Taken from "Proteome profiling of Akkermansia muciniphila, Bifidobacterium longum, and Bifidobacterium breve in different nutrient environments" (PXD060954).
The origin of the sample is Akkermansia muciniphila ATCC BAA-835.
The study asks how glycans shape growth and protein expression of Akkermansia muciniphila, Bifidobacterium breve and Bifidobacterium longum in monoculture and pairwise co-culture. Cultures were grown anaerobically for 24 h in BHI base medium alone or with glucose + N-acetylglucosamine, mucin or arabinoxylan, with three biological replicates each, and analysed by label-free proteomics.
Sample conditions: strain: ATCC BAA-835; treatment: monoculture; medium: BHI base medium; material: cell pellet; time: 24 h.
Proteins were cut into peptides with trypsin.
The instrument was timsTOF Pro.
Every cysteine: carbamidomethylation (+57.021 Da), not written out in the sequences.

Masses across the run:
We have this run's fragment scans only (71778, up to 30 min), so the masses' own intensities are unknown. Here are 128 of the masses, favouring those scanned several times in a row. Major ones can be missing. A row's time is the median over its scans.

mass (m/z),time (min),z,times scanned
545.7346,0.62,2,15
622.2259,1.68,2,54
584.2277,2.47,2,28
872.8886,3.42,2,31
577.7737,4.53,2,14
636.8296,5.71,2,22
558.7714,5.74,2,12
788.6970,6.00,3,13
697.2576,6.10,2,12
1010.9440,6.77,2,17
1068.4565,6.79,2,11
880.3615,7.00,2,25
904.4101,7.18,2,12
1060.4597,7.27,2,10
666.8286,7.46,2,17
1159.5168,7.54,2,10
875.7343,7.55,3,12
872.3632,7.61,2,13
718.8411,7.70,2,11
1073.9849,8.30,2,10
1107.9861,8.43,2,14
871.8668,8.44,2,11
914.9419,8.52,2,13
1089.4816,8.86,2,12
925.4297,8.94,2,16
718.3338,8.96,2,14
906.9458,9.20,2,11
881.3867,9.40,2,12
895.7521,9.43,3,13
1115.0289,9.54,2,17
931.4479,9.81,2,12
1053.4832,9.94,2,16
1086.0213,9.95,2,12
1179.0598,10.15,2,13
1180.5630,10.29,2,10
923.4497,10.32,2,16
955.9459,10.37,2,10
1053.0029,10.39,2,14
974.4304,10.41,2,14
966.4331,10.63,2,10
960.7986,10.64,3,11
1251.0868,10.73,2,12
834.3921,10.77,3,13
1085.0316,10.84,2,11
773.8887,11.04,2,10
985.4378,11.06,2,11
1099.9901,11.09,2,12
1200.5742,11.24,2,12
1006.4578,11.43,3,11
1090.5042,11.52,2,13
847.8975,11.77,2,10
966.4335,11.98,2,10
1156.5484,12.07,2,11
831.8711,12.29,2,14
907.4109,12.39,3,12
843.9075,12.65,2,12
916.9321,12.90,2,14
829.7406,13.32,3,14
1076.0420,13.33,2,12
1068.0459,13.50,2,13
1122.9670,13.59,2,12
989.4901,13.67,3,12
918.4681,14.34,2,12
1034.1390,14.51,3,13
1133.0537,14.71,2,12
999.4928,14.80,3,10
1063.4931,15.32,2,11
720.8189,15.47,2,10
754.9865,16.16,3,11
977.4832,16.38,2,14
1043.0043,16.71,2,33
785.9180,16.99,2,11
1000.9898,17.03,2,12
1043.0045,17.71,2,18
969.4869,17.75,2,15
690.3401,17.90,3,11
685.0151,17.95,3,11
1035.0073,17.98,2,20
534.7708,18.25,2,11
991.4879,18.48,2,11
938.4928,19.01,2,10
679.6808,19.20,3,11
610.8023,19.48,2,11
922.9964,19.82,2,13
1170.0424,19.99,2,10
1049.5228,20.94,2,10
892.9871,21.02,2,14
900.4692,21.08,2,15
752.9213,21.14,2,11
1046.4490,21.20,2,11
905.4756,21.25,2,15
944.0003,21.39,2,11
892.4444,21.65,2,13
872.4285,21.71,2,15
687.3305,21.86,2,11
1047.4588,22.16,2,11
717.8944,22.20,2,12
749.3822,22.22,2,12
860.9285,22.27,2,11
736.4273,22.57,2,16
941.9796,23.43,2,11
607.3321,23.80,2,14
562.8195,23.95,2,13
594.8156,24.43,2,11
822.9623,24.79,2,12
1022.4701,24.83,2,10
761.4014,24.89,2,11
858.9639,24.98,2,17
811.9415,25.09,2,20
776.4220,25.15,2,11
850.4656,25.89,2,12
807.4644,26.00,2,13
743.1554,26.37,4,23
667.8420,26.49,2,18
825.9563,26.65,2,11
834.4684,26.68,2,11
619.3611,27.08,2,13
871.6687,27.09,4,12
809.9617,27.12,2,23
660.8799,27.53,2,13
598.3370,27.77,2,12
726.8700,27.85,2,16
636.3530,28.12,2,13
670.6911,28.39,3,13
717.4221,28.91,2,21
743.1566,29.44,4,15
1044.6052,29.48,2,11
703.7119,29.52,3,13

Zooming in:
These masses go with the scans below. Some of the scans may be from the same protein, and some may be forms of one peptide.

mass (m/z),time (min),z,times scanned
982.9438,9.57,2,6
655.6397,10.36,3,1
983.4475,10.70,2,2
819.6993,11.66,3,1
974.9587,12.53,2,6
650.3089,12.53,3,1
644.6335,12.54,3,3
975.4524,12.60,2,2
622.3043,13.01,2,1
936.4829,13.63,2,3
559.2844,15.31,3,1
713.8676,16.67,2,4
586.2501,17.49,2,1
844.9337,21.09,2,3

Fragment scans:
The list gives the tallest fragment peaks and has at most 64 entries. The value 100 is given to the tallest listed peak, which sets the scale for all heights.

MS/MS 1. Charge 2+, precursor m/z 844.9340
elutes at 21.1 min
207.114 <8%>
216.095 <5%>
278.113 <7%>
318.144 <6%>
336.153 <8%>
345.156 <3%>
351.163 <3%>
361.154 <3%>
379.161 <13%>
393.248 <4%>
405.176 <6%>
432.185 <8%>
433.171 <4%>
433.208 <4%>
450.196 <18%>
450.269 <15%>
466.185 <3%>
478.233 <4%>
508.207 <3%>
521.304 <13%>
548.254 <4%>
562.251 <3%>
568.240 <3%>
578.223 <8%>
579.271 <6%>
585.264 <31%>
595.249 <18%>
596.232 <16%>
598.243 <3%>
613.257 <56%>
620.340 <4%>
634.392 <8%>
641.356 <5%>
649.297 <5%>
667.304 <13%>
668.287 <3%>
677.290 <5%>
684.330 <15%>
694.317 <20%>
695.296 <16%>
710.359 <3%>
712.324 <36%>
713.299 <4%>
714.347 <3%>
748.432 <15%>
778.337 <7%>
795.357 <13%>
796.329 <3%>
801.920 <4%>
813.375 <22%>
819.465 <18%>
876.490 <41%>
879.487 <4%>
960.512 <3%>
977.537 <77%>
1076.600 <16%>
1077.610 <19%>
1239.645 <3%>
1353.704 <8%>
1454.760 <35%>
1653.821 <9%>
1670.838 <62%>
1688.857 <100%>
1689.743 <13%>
What each peak is:
y3	393.248
y4	450.269
y5	521.304
y6	634.392
y7	748.432
y8	819.465
y9	876.490
y10	977.537
y11	1076.600
y12^2	620.340
y13	1353.704
y14	1454.760
b3	336.153
b4	450.196
b5	613.257
b6	712.324
b7	813.375
y10-NH3	960.512
b3-H2O	318.144
b4-H2O	432.185
b4-NH3	433.171
b5-H2O	595.249
b5-NH3	596.232
b6-H2O	694.317
b6-NH3	695.296
b7-H2O	795.357
a2	207.114
a5	585.264
a6	684.330
p	1688.857
TN internal	216.095
NY internal	278.113
TNY internal	379.161
y11+i	1077.610
Candidate sequences:
1. SFTNYVTGANIAGFVK | 0.99

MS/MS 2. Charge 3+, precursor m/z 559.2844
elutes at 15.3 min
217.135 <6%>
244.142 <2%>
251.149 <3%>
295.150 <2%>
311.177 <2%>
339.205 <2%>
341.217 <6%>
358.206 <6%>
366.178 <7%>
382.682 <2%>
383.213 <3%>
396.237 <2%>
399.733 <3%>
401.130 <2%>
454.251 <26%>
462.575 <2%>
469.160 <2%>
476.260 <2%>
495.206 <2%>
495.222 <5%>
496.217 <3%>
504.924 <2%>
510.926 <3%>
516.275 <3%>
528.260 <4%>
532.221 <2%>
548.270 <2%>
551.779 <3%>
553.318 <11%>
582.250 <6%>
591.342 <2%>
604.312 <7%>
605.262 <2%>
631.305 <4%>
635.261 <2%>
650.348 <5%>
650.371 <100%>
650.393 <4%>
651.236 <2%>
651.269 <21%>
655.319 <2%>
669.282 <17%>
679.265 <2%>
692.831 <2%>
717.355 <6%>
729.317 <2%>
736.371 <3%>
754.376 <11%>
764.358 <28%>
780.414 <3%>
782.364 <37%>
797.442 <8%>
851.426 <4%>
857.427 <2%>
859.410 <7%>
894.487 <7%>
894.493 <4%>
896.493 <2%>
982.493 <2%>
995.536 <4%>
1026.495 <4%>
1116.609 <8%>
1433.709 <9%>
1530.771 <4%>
What each peak is:
y3	383.213
y4	454.251
y5	553.318
y6	650.371
y7	797.442
y8	894.493
b2	251.149
b3	366.178
b4	495.222
b5	582.250
b6	669.282
b7	782.364
b9	1026.495
y2-NH3	295.150
y7-NH3	780.414
b6-H2O	651.269
b7-H2O	764.358
b7-H2O^2	382.682
a7	754.376
PVAAH internal	476.260
Candidate sequences:
1. LHDESSLPFPVAAHR | 0.90

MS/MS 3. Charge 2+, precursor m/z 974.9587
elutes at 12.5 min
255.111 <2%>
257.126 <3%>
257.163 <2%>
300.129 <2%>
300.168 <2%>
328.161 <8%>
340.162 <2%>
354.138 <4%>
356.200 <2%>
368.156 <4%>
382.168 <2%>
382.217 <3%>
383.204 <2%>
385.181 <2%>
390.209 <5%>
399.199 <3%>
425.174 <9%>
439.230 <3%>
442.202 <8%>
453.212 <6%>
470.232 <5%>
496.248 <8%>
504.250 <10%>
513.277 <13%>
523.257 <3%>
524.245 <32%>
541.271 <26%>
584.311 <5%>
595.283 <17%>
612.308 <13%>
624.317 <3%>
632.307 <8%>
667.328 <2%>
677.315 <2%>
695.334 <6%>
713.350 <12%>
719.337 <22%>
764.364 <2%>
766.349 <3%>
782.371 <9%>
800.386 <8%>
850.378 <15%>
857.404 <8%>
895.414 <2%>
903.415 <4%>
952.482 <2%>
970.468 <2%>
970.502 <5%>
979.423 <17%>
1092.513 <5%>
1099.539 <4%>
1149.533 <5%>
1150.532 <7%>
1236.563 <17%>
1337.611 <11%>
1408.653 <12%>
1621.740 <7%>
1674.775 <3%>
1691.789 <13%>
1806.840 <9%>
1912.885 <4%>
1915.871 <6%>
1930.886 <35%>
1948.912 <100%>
What each peak is:
y3	390.209
y4	504.250
y5	632.307
y6	719.337
y7	850.378
y8	979.423
y9	1092.513
y10	1149.533
y11	1236.563
y12	1337.611
y13	1408.653
y16	1621.740
y18	1806.840
b3	257.126
b4	328.161
b5	385.181
b6	442.202
b7	541.271
b8	612.308
b9	713.350
b10	800.386
b11	857.404
b12	970.502
b13	1099.539
y17-H2O	1674.775
y18-NH3^2	895.414
b5-NH3	368.156
b6-NH3	425.174
b7-H2O	523.257
b7-NH3	524.245
b8-NH3	595.283
b9-H2O	695.334
b10-H2O	782.371
b12-H2O	952.482
a4	300.168
a7	513.277
a8	584.311
p	1948.912
NAGG internal	300.129
y10+i	1150.532
Candidate sequences:
1. AANAGGVATSGLEMSQNSQR | 0.99

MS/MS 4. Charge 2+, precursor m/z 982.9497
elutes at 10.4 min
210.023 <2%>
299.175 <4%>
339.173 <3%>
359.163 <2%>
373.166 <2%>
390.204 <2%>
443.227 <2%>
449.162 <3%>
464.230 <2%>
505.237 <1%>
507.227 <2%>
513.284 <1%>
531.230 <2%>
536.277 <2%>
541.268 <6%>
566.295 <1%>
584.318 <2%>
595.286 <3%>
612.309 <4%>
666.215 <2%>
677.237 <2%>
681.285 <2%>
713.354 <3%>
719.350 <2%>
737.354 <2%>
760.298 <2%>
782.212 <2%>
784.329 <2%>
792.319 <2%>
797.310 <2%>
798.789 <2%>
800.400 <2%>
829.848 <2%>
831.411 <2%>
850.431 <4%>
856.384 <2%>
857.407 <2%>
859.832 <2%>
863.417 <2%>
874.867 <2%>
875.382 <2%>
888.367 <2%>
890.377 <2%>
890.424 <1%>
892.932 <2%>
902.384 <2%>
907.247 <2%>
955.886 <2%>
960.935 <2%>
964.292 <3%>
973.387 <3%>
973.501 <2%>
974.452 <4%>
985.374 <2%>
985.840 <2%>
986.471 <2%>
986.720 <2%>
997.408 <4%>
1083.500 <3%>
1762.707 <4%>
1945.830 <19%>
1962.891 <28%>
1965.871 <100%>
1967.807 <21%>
Relative to scan 3, the neutral mass is about 15.98 Da heavier. Shared peaks include scan 3's b7, b8, b9, b10, b11, y3 and y6.
What each peak is:
y3	390.204
y6	719.350
b7	541.268
b8	612.309
b9	713.354
b10	800.400
b11	857.407
b8-NH3	595.286
p-NH3^2	974.452
Candidate sequences:
1. AANAGGVATSGLEM[Oxidation]SQNSQR | 0.90

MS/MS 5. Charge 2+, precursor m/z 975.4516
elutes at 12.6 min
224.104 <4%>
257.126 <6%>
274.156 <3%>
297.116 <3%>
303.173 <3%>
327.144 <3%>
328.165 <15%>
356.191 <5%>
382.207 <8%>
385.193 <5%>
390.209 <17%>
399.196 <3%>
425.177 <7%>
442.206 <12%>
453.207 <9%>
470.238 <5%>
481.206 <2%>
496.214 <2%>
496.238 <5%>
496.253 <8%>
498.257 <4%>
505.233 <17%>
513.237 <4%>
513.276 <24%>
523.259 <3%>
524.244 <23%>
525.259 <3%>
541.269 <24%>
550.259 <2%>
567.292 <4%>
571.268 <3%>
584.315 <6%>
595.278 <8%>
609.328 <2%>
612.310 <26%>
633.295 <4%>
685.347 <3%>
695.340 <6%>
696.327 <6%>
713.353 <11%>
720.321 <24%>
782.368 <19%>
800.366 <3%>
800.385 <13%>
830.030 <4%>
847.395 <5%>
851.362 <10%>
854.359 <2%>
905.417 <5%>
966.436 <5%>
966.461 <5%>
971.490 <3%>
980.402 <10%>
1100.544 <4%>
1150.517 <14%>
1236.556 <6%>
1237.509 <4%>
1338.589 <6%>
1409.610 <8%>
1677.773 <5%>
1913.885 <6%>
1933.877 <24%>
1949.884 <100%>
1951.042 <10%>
Compared with scan 3, the neutral mass is about 0.99 Da heavier. Shared peaks include that scan's b3, b4, b6, b7, b8, b9, b10 and y3. Shifted by that mass: scan 3's y4 to 505.233, y5 to 633.295, y6 to 720.321, y7 to 851.362, y8 to 980.402.
What each peak is:
y2	303.173
y3	390.209
y4	505.233
y5	633.295
y6	720.321
y7	851.362
y8	980.402
y10	1150.517
y12	1338.589
y13	1409.610
y17^2	847.395
b3	257.126
b4	328.165
b6	442.206
b7	541.269
b8	612.310
b9	713.353
b10	800.385
b6-NH3	425.177
b7-H2O	523.259
b7-NH3	524.244
b8-NH3	595.278
b9-H2O	695.340
b9-NH3	696.327
b10-H2O	782.368
a7	513.276
a8	584.315
p-H2O^2	966.436
p	1949.884
Candidate sequences:
1. AANAGGVATSGLEMSQN[Deamidated]SQR | 0.99

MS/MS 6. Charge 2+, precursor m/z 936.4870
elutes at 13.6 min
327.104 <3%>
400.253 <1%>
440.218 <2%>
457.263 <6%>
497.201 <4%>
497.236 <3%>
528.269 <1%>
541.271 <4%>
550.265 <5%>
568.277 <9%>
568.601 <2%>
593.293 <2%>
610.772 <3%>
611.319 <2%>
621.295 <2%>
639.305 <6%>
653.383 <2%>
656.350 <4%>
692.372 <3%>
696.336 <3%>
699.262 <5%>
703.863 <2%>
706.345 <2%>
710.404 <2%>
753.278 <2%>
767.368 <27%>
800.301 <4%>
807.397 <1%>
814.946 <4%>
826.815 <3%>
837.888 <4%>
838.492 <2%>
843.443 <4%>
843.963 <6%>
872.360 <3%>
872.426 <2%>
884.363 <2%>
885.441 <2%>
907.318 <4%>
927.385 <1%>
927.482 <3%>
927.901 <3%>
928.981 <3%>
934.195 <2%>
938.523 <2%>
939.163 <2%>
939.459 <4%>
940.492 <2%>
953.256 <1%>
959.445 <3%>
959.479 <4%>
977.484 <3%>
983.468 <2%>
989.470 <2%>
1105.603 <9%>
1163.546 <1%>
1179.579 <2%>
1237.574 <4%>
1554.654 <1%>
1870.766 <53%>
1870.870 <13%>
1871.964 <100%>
What each peak is: nothing assigned
Candidate sequences: no peptide assigned

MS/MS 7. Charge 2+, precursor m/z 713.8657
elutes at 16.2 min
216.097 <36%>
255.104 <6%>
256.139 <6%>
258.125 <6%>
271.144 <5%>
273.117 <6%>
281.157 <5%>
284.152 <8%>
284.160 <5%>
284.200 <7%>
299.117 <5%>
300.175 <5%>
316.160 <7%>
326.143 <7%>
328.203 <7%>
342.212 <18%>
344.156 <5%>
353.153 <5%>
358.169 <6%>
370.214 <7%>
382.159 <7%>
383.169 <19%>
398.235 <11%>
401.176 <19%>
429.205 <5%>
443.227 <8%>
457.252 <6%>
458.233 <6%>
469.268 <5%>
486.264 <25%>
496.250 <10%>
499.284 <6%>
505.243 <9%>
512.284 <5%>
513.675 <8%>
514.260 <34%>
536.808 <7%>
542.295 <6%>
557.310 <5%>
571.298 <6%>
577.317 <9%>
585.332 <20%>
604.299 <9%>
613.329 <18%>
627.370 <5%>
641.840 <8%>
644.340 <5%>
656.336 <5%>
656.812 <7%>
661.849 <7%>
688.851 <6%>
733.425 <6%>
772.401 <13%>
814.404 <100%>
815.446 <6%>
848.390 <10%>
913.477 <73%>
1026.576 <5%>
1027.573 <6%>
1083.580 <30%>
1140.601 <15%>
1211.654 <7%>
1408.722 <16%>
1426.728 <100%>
What each peak is:
y5	656.336
y7	814.404
y8	913.477
y10	1083.580
y10^2	542.295
y11	1140.601
y13^2	641.840
b3	216.097
b5	344.156
b6	401.176
b7	514.260
b8	613.329
b5-H2O	326.143
b6-H2O	383.169
b7-H2O	496.250
a5	316.160
a7	486.264
a8	585.332
p	1426.728
TGAQ internal	358.169
Candidate sequences:
1. SGAAGGLVTGAQFYK | 0.99

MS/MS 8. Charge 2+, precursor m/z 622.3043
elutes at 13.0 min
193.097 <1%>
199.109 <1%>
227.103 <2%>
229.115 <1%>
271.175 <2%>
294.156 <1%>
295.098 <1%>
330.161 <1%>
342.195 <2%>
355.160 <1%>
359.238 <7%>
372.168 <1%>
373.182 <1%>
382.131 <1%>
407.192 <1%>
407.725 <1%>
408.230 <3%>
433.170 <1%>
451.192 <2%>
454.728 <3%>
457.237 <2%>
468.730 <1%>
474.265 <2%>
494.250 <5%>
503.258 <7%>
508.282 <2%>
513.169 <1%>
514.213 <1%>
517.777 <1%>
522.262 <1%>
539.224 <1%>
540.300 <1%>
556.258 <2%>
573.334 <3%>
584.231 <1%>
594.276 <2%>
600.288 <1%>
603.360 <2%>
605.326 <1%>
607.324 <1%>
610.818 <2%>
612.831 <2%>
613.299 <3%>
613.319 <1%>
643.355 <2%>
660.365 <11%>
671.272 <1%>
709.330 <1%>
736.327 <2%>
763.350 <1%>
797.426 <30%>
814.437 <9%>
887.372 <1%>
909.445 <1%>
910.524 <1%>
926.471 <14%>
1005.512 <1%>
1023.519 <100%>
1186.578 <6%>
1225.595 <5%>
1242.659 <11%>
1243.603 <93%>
What each peak is:
y3	359.238
y4	474.265
y5	573.334
y6	660.365
y7	797.426
y8	926.471
y9	1023.519
y10	1186.578
b6	671.272
y2-NH3	271.175
y4-NH3	457.237
y8-NH3	909.445
y8-H2O^2	454.728
y9-H2O	1005.512
y9-H2O^2	503.258
a2	193.097
p-H2O^2	613.299
p	1243.603
PE-CO internal	199.109
PE internal	227.103
PEHS internal	451.192
Candidate sequences:
1. GYPEHSVDAIR | 0.99

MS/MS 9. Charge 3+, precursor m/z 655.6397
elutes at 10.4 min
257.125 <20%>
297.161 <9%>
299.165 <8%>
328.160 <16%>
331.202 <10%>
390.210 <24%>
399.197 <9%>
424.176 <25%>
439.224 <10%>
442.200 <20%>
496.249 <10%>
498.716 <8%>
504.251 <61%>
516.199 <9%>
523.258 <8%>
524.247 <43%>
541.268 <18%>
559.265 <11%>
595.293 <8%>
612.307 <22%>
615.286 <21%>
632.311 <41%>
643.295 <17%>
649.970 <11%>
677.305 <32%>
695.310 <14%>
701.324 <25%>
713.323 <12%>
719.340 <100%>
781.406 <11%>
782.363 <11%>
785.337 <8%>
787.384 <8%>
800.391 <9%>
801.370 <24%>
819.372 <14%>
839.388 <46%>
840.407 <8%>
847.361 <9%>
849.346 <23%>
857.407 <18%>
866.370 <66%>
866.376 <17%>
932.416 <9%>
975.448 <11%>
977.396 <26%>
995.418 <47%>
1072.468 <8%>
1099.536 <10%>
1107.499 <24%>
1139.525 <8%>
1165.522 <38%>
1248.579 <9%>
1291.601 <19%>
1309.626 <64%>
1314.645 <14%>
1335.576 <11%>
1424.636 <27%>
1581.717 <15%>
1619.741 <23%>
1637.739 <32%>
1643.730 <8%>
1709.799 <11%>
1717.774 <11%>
Same neutral mass as scan 4, in a different charge state and at about the same time. Shared peaks include scan 4's b7, b8, b10, b11, y3 and y6.
What each peak is:
y3	390.210
y4	504.251
y5	632.311
y6	719.340
y7	866.376
y8	995.418
y10	1165.522
y12^2	677.305
y13	1424.636
y16	1637.739
y16^2	819.372
b3	257.125
b4	328.160
b6	442.200
b7	541.268
b8	612.307
b10	800.391
b11	857.407
b13	1099.536
y5-NH3	615.286
y6-H2O	701.324
y7-NH3	849.346
y8-H2O	977.396
y12-H2O	1335.576
y15-NH3^2	782.363
y16-H2O	1619.741
y16-CH4SO^2	787.384
b7-H2O	523.258
b7-NH3	524.247
b11-H2O	839.388
p-NH3^3	649.970
Candidate sequences:
1. AANAGGVATSGLEM[Oxidation]SQNSQR | 0.99

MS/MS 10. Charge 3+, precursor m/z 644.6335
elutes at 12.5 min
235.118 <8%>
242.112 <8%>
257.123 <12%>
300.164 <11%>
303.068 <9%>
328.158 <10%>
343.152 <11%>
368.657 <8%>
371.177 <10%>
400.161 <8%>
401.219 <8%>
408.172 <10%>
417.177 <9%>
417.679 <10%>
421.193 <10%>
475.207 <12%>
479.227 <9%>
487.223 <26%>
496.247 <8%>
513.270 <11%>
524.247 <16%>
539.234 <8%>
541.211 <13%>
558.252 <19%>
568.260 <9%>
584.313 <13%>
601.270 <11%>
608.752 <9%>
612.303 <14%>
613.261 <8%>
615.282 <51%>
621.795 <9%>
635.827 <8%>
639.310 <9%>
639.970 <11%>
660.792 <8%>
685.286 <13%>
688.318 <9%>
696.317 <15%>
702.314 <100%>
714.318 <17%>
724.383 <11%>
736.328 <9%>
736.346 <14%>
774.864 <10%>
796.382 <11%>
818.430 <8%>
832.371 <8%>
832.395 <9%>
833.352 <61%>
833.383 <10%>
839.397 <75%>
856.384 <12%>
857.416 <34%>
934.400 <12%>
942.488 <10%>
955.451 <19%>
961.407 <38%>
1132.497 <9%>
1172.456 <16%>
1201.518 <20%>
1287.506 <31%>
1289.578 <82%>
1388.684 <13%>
What each peak is:
y4	487.223
y5	615.282
y6	702.314
y7	833.352
y7^2	417.177
y10	1132.497
y12^2	660.792
y13^2	696.317
b3	257.123
b4	328.158
b8	612.303
b11	857.416
y6-NH3	685.286
y6-NH3^2	343.152
y7-H2O^2	408.172
y11-H2O	1201.518
y11-H2O^2	601.270
b7-NH3	524.247
b11-H2O	839.397
a4	300.164
a8	584.313
y7^2+i	417.679
Candidate sequences:
1. AANAGGVATSGLEMSQN[Ammonia-loss]SQR | 0.40
2. AANAGGVATSGLEMSQNSQ[Ammonia-loss]R | 0.30
Positional isomers that this scan does not fully resolve.

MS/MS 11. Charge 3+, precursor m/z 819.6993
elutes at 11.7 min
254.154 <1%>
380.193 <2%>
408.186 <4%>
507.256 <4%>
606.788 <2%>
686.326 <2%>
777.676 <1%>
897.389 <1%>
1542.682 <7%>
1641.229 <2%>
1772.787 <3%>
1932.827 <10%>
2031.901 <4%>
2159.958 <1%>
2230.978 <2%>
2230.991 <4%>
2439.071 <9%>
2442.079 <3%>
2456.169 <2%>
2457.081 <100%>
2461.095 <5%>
What each peak is:
y12^2	606.788
y16	1542.682
y18	1772.787
y19	1932.827
y20	2031.901
y21	2159.958
y22	2230.991
b4-H2O	408.186
b5-H2O	507.256
b8-H2O	897.389
p	2457.081
Candidate sequences:
1. EPAQVCMVGDSAHDGNTAVNAGTR | 0.90

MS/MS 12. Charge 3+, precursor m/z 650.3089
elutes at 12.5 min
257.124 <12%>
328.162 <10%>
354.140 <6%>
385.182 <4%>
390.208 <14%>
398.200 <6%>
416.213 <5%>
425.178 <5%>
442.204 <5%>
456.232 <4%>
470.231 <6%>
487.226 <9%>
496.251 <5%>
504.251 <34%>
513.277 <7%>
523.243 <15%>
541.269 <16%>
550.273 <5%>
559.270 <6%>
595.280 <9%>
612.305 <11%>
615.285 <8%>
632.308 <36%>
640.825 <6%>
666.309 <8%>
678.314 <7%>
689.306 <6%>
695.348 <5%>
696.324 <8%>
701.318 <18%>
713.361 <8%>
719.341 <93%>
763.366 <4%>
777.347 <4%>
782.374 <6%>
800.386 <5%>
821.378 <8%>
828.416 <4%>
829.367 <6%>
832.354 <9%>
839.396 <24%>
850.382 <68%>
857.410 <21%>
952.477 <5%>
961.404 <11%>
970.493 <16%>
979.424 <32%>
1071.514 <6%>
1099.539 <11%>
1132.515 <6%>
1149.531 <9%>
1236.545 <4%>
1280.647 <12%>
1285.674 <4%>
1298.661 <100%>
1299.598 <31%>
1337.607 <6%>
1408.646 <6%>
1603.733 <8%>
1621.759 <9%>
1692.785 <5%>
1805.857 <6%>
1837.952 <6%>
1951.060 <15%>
The same neutral mass as scan 3, in a different charge state and at about the same time. Recurring here: that scan's y5, y6, y7, y8, y10, y12, y13 and y16.
What each peak is:
y3	390.208
y4	504.251
y5	632.308
y6	719.341
y7	850.382
y8	979.424
y10	1149.531
y12	1337.607
y13	1408.646
y16	1621.759
y17	1692.785
b3	257.124
b4	328.162
b5	385.182
b6	442.204
b7	541.269
b8	612.305
b9	713.361
b10	800.386
b11	857.410
b12	970.493
b13	1099.539
y4-NH3	487.226
y5-NH3	615.285
y16-H2O	1603.733
b6-NH3	425.178
b8-NH3	595.280
b9-H2O	695.348
b9-NH3	696.324
b10-H2O	782.374
b11-H2O	839.396
b12-H2O	952.477
b15-H2O	1299.598
a7	513.277
Candidate sequences:
1. AANAGGVATSGLEMSQNSQR | 0.99

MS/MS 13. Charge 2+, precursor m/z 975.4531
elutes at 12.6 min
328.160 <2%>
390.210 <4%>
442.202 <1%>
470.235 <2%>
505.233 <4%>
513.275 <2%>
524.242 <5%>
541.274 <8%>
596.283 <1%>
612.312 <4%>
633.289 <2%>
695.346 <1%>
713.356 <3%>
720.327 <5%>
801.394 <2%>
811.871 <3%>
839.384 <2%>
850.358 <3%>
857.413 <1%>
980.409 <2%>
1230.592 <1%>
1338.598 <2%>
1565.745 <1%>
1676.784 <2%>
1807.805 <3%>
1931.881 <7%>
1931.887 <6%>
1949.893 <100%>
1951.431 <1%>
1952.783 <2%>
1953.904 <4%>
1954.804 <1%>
Same precursor as scan 5 and at about the same time. Recurring here: that scan's b8, b9, y3, y4, y5, y6, y8 and y12.
What each peak is:
y3	390.210
y4	505.233
y5	633.289
y6	720.327
y8	980.409
y12	1338.598
y15	1565.745
y16^2	811.871
y18	1807.805
b4	328.160
b6	442.202
b7	541.274
b8	612.312
b9	713.356
b11	857.413
b14	1230.592
y17-NH3	1676.784
b7-NH3	524.242
b9-H2O	695.346
a7	513.275
p	1949.893
Candidate sequences:
1. AANAGGVATSGLEMSQN[Deamidated]SQR | 0.98

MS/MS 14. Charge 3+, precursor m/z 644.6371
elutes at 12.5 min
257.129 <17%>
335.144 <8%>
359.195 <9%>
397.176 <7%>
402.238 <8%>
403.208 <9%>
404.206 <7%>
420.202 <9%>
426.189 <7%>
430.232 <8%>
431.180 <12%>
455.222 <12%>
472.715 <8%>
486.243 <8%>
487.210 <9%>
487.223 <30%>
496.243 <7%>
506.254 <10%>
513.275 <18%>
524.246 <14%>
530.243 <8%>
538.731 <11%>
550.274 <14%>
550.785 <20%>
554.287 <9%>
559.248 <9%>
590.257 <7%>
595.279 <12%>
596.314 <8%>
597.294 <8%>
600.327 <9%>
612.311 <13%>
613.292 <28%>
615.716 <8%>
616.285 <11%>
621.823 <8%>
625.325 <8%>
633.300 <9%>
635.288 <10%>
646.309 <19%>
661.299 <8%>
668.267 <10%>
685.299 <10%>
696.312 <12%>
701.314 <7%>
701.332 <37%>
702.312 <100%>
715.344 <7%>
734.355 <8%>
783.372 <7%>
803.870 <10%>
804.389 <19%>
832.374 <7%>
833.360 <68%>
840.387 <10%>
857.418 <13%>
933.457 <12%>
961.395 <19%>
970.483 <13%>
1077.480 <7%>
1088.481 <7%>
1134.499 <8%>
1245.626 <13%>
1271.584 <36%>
What each peak is:
y4	487.223
y6	702.312
y7	833.360
y13^2	696.312
b3	257.129
b8	612.311
b11	857.418
b12	970.483
y6-NH3	685.299
b7-NH3	524.246
b8-NH3	595.279
b10-NH3	783.372
b11-NH3	840.387
VATS internal	359.195
Candidate sequences:
1. AANAGGVATSGLEMSQN[Ammonia-loss]SQR | 0.20
2. AANAGGVATSGLEMSQNSQ[Ammonia-loss]R | 0.15
Positional isomers that this scan does not fully resolve.

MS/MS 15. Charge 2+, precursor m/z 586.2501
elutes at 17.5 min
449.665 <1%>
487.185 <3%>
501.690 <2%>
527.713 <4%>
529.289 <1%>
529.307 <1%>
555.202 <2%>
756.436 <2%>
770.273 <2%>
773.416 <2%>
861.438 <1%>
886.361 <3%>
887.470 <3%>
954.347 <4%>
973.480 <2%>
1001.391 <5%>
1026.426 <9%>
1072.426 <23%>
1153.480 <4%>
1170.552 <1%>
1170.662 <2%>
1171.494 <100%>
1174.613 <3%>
What each peak is:
y5	555.202
y8	886.361
y9	1001.391
y10	1072.426
b7	770.273
p	1171.494
Candidate sequences:
1. VADSMIDQGVV and a calcium ion in place of two protons (+37.947 Da), position not fixed by the fragments | 0.90

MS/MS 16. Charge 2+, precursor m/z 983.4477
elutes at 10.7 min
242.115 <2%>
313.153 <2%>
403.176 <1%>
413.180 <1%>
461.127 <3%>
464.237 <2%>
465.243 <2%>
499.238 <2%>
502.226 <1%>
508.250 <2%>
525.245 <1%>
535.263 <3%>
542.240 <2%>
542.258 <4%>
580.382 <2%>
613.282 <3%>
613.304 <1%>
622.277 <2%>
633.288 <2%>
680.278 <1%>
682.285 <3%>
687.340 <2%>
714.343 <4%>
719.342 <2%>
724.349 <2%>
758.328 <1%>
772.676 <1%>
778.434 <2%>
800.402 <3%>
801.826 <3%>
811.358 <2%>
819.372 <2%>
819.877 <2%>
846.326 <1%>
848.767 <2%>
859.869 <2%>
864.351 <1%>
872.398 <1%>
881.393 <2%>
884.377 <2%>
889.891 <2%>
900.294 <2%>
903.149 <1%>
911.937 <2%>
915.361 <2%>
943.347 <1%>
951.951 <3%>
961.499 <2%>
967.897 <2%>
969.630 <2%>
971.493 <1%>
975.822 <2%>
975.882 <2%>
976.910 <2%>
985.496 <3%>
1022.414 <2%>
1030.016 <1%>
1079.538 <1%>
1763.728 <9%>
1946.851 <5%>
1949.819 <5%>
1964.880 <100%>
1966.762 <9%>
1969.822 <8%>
What each peak is:
y6	719.342
y16^2	819.372
b7	542.258
b8	613.304
b9	714.343
b12	971.493
y16^2+i	819.877
Candidate sequences:
1. AAN[Deamidated]AGGVATSGLEM[Oxidation]SQNSQR | 0.35

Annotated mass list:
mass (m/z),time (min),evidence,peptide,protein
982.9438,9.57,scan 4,AANAGGVATSGLEM[Oxidation]SQNSQR,Glutamate dehydrogenase (B2UP90)
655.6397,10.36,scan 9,AANAGGVATSGLEM[Oxidation]SQNSQR,Glutamate dehydrogenase (B2UP90)
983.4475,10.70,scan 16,AAN[Deamidated]AGGVATSGLEM[Oxidation]SQNSQR (only a guess),"Glutamate dehydrogenase (B2UP90), if the peptide is right"
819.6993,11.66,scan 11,EPAQVCMVGDSAHDGNTAVNAGTR,phosphoglycolate phosphatase (B2ULX9)
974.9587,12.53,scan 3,AANAGGVATSGLEMSQNSQR,Glutamate dehydrogenase (B2UP90)
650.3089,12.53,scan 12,AANAGGVATSGLEMSQNSQR,Glutamate dehydrogenase (B2UP90)
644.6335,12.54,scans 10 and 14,AANAGGVATSGLEMSQN[Ammonia-loss]SQR (only a guess),"Glutamate dehydrogenase (B2UP90), if the peptide is right"
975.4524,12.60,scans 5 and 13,AANAGGVATSGLEMSQN[Deamidated]SQR,Glutamate dehydrogenase (B2UP90)
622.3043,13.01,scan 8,GYPEHSVDAIR,phosphoglycolate phosphatase (B2ULX9)
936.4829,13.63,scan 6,unknown,-
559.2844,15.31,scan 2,LHDESSLPFPVAAHR,phosphoglycolate phosphatase (B2ULX9)
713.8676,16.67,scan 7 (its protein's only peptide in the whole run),SGAAGGLVTGAQFYK,Uncharacterized protein (B2UPP5) (rests on one peptide)
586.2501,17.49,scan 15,"VADSMIDQGVV and a calcium ion in place of two protons (+37.947 Da), position not fixed by the fragments",Glutamate dehydrogenase (B2UP90)
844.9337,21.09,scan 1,SFTNYVTGANIAGFVK,Glutamate dehydrogenase (B2UP90)

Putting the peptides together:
- Scans 1, 3, 4, 5, 9, 12, 13 and 15: 3 peptides of Glutamate dehydrogenase (Amuc_2051, B2UP90). These scans cover residues 371-390 and 425-451 of its 451 residues. Scans 10, 14 and 16 may belong here too.
- Scans 2, 8 and 11: 3 peptides of phosphoglycolate phosphatase (Amuc_0179, B2ULX9). These scans cover residues 32-42, 162-185 and 217-231 of its 233 residues.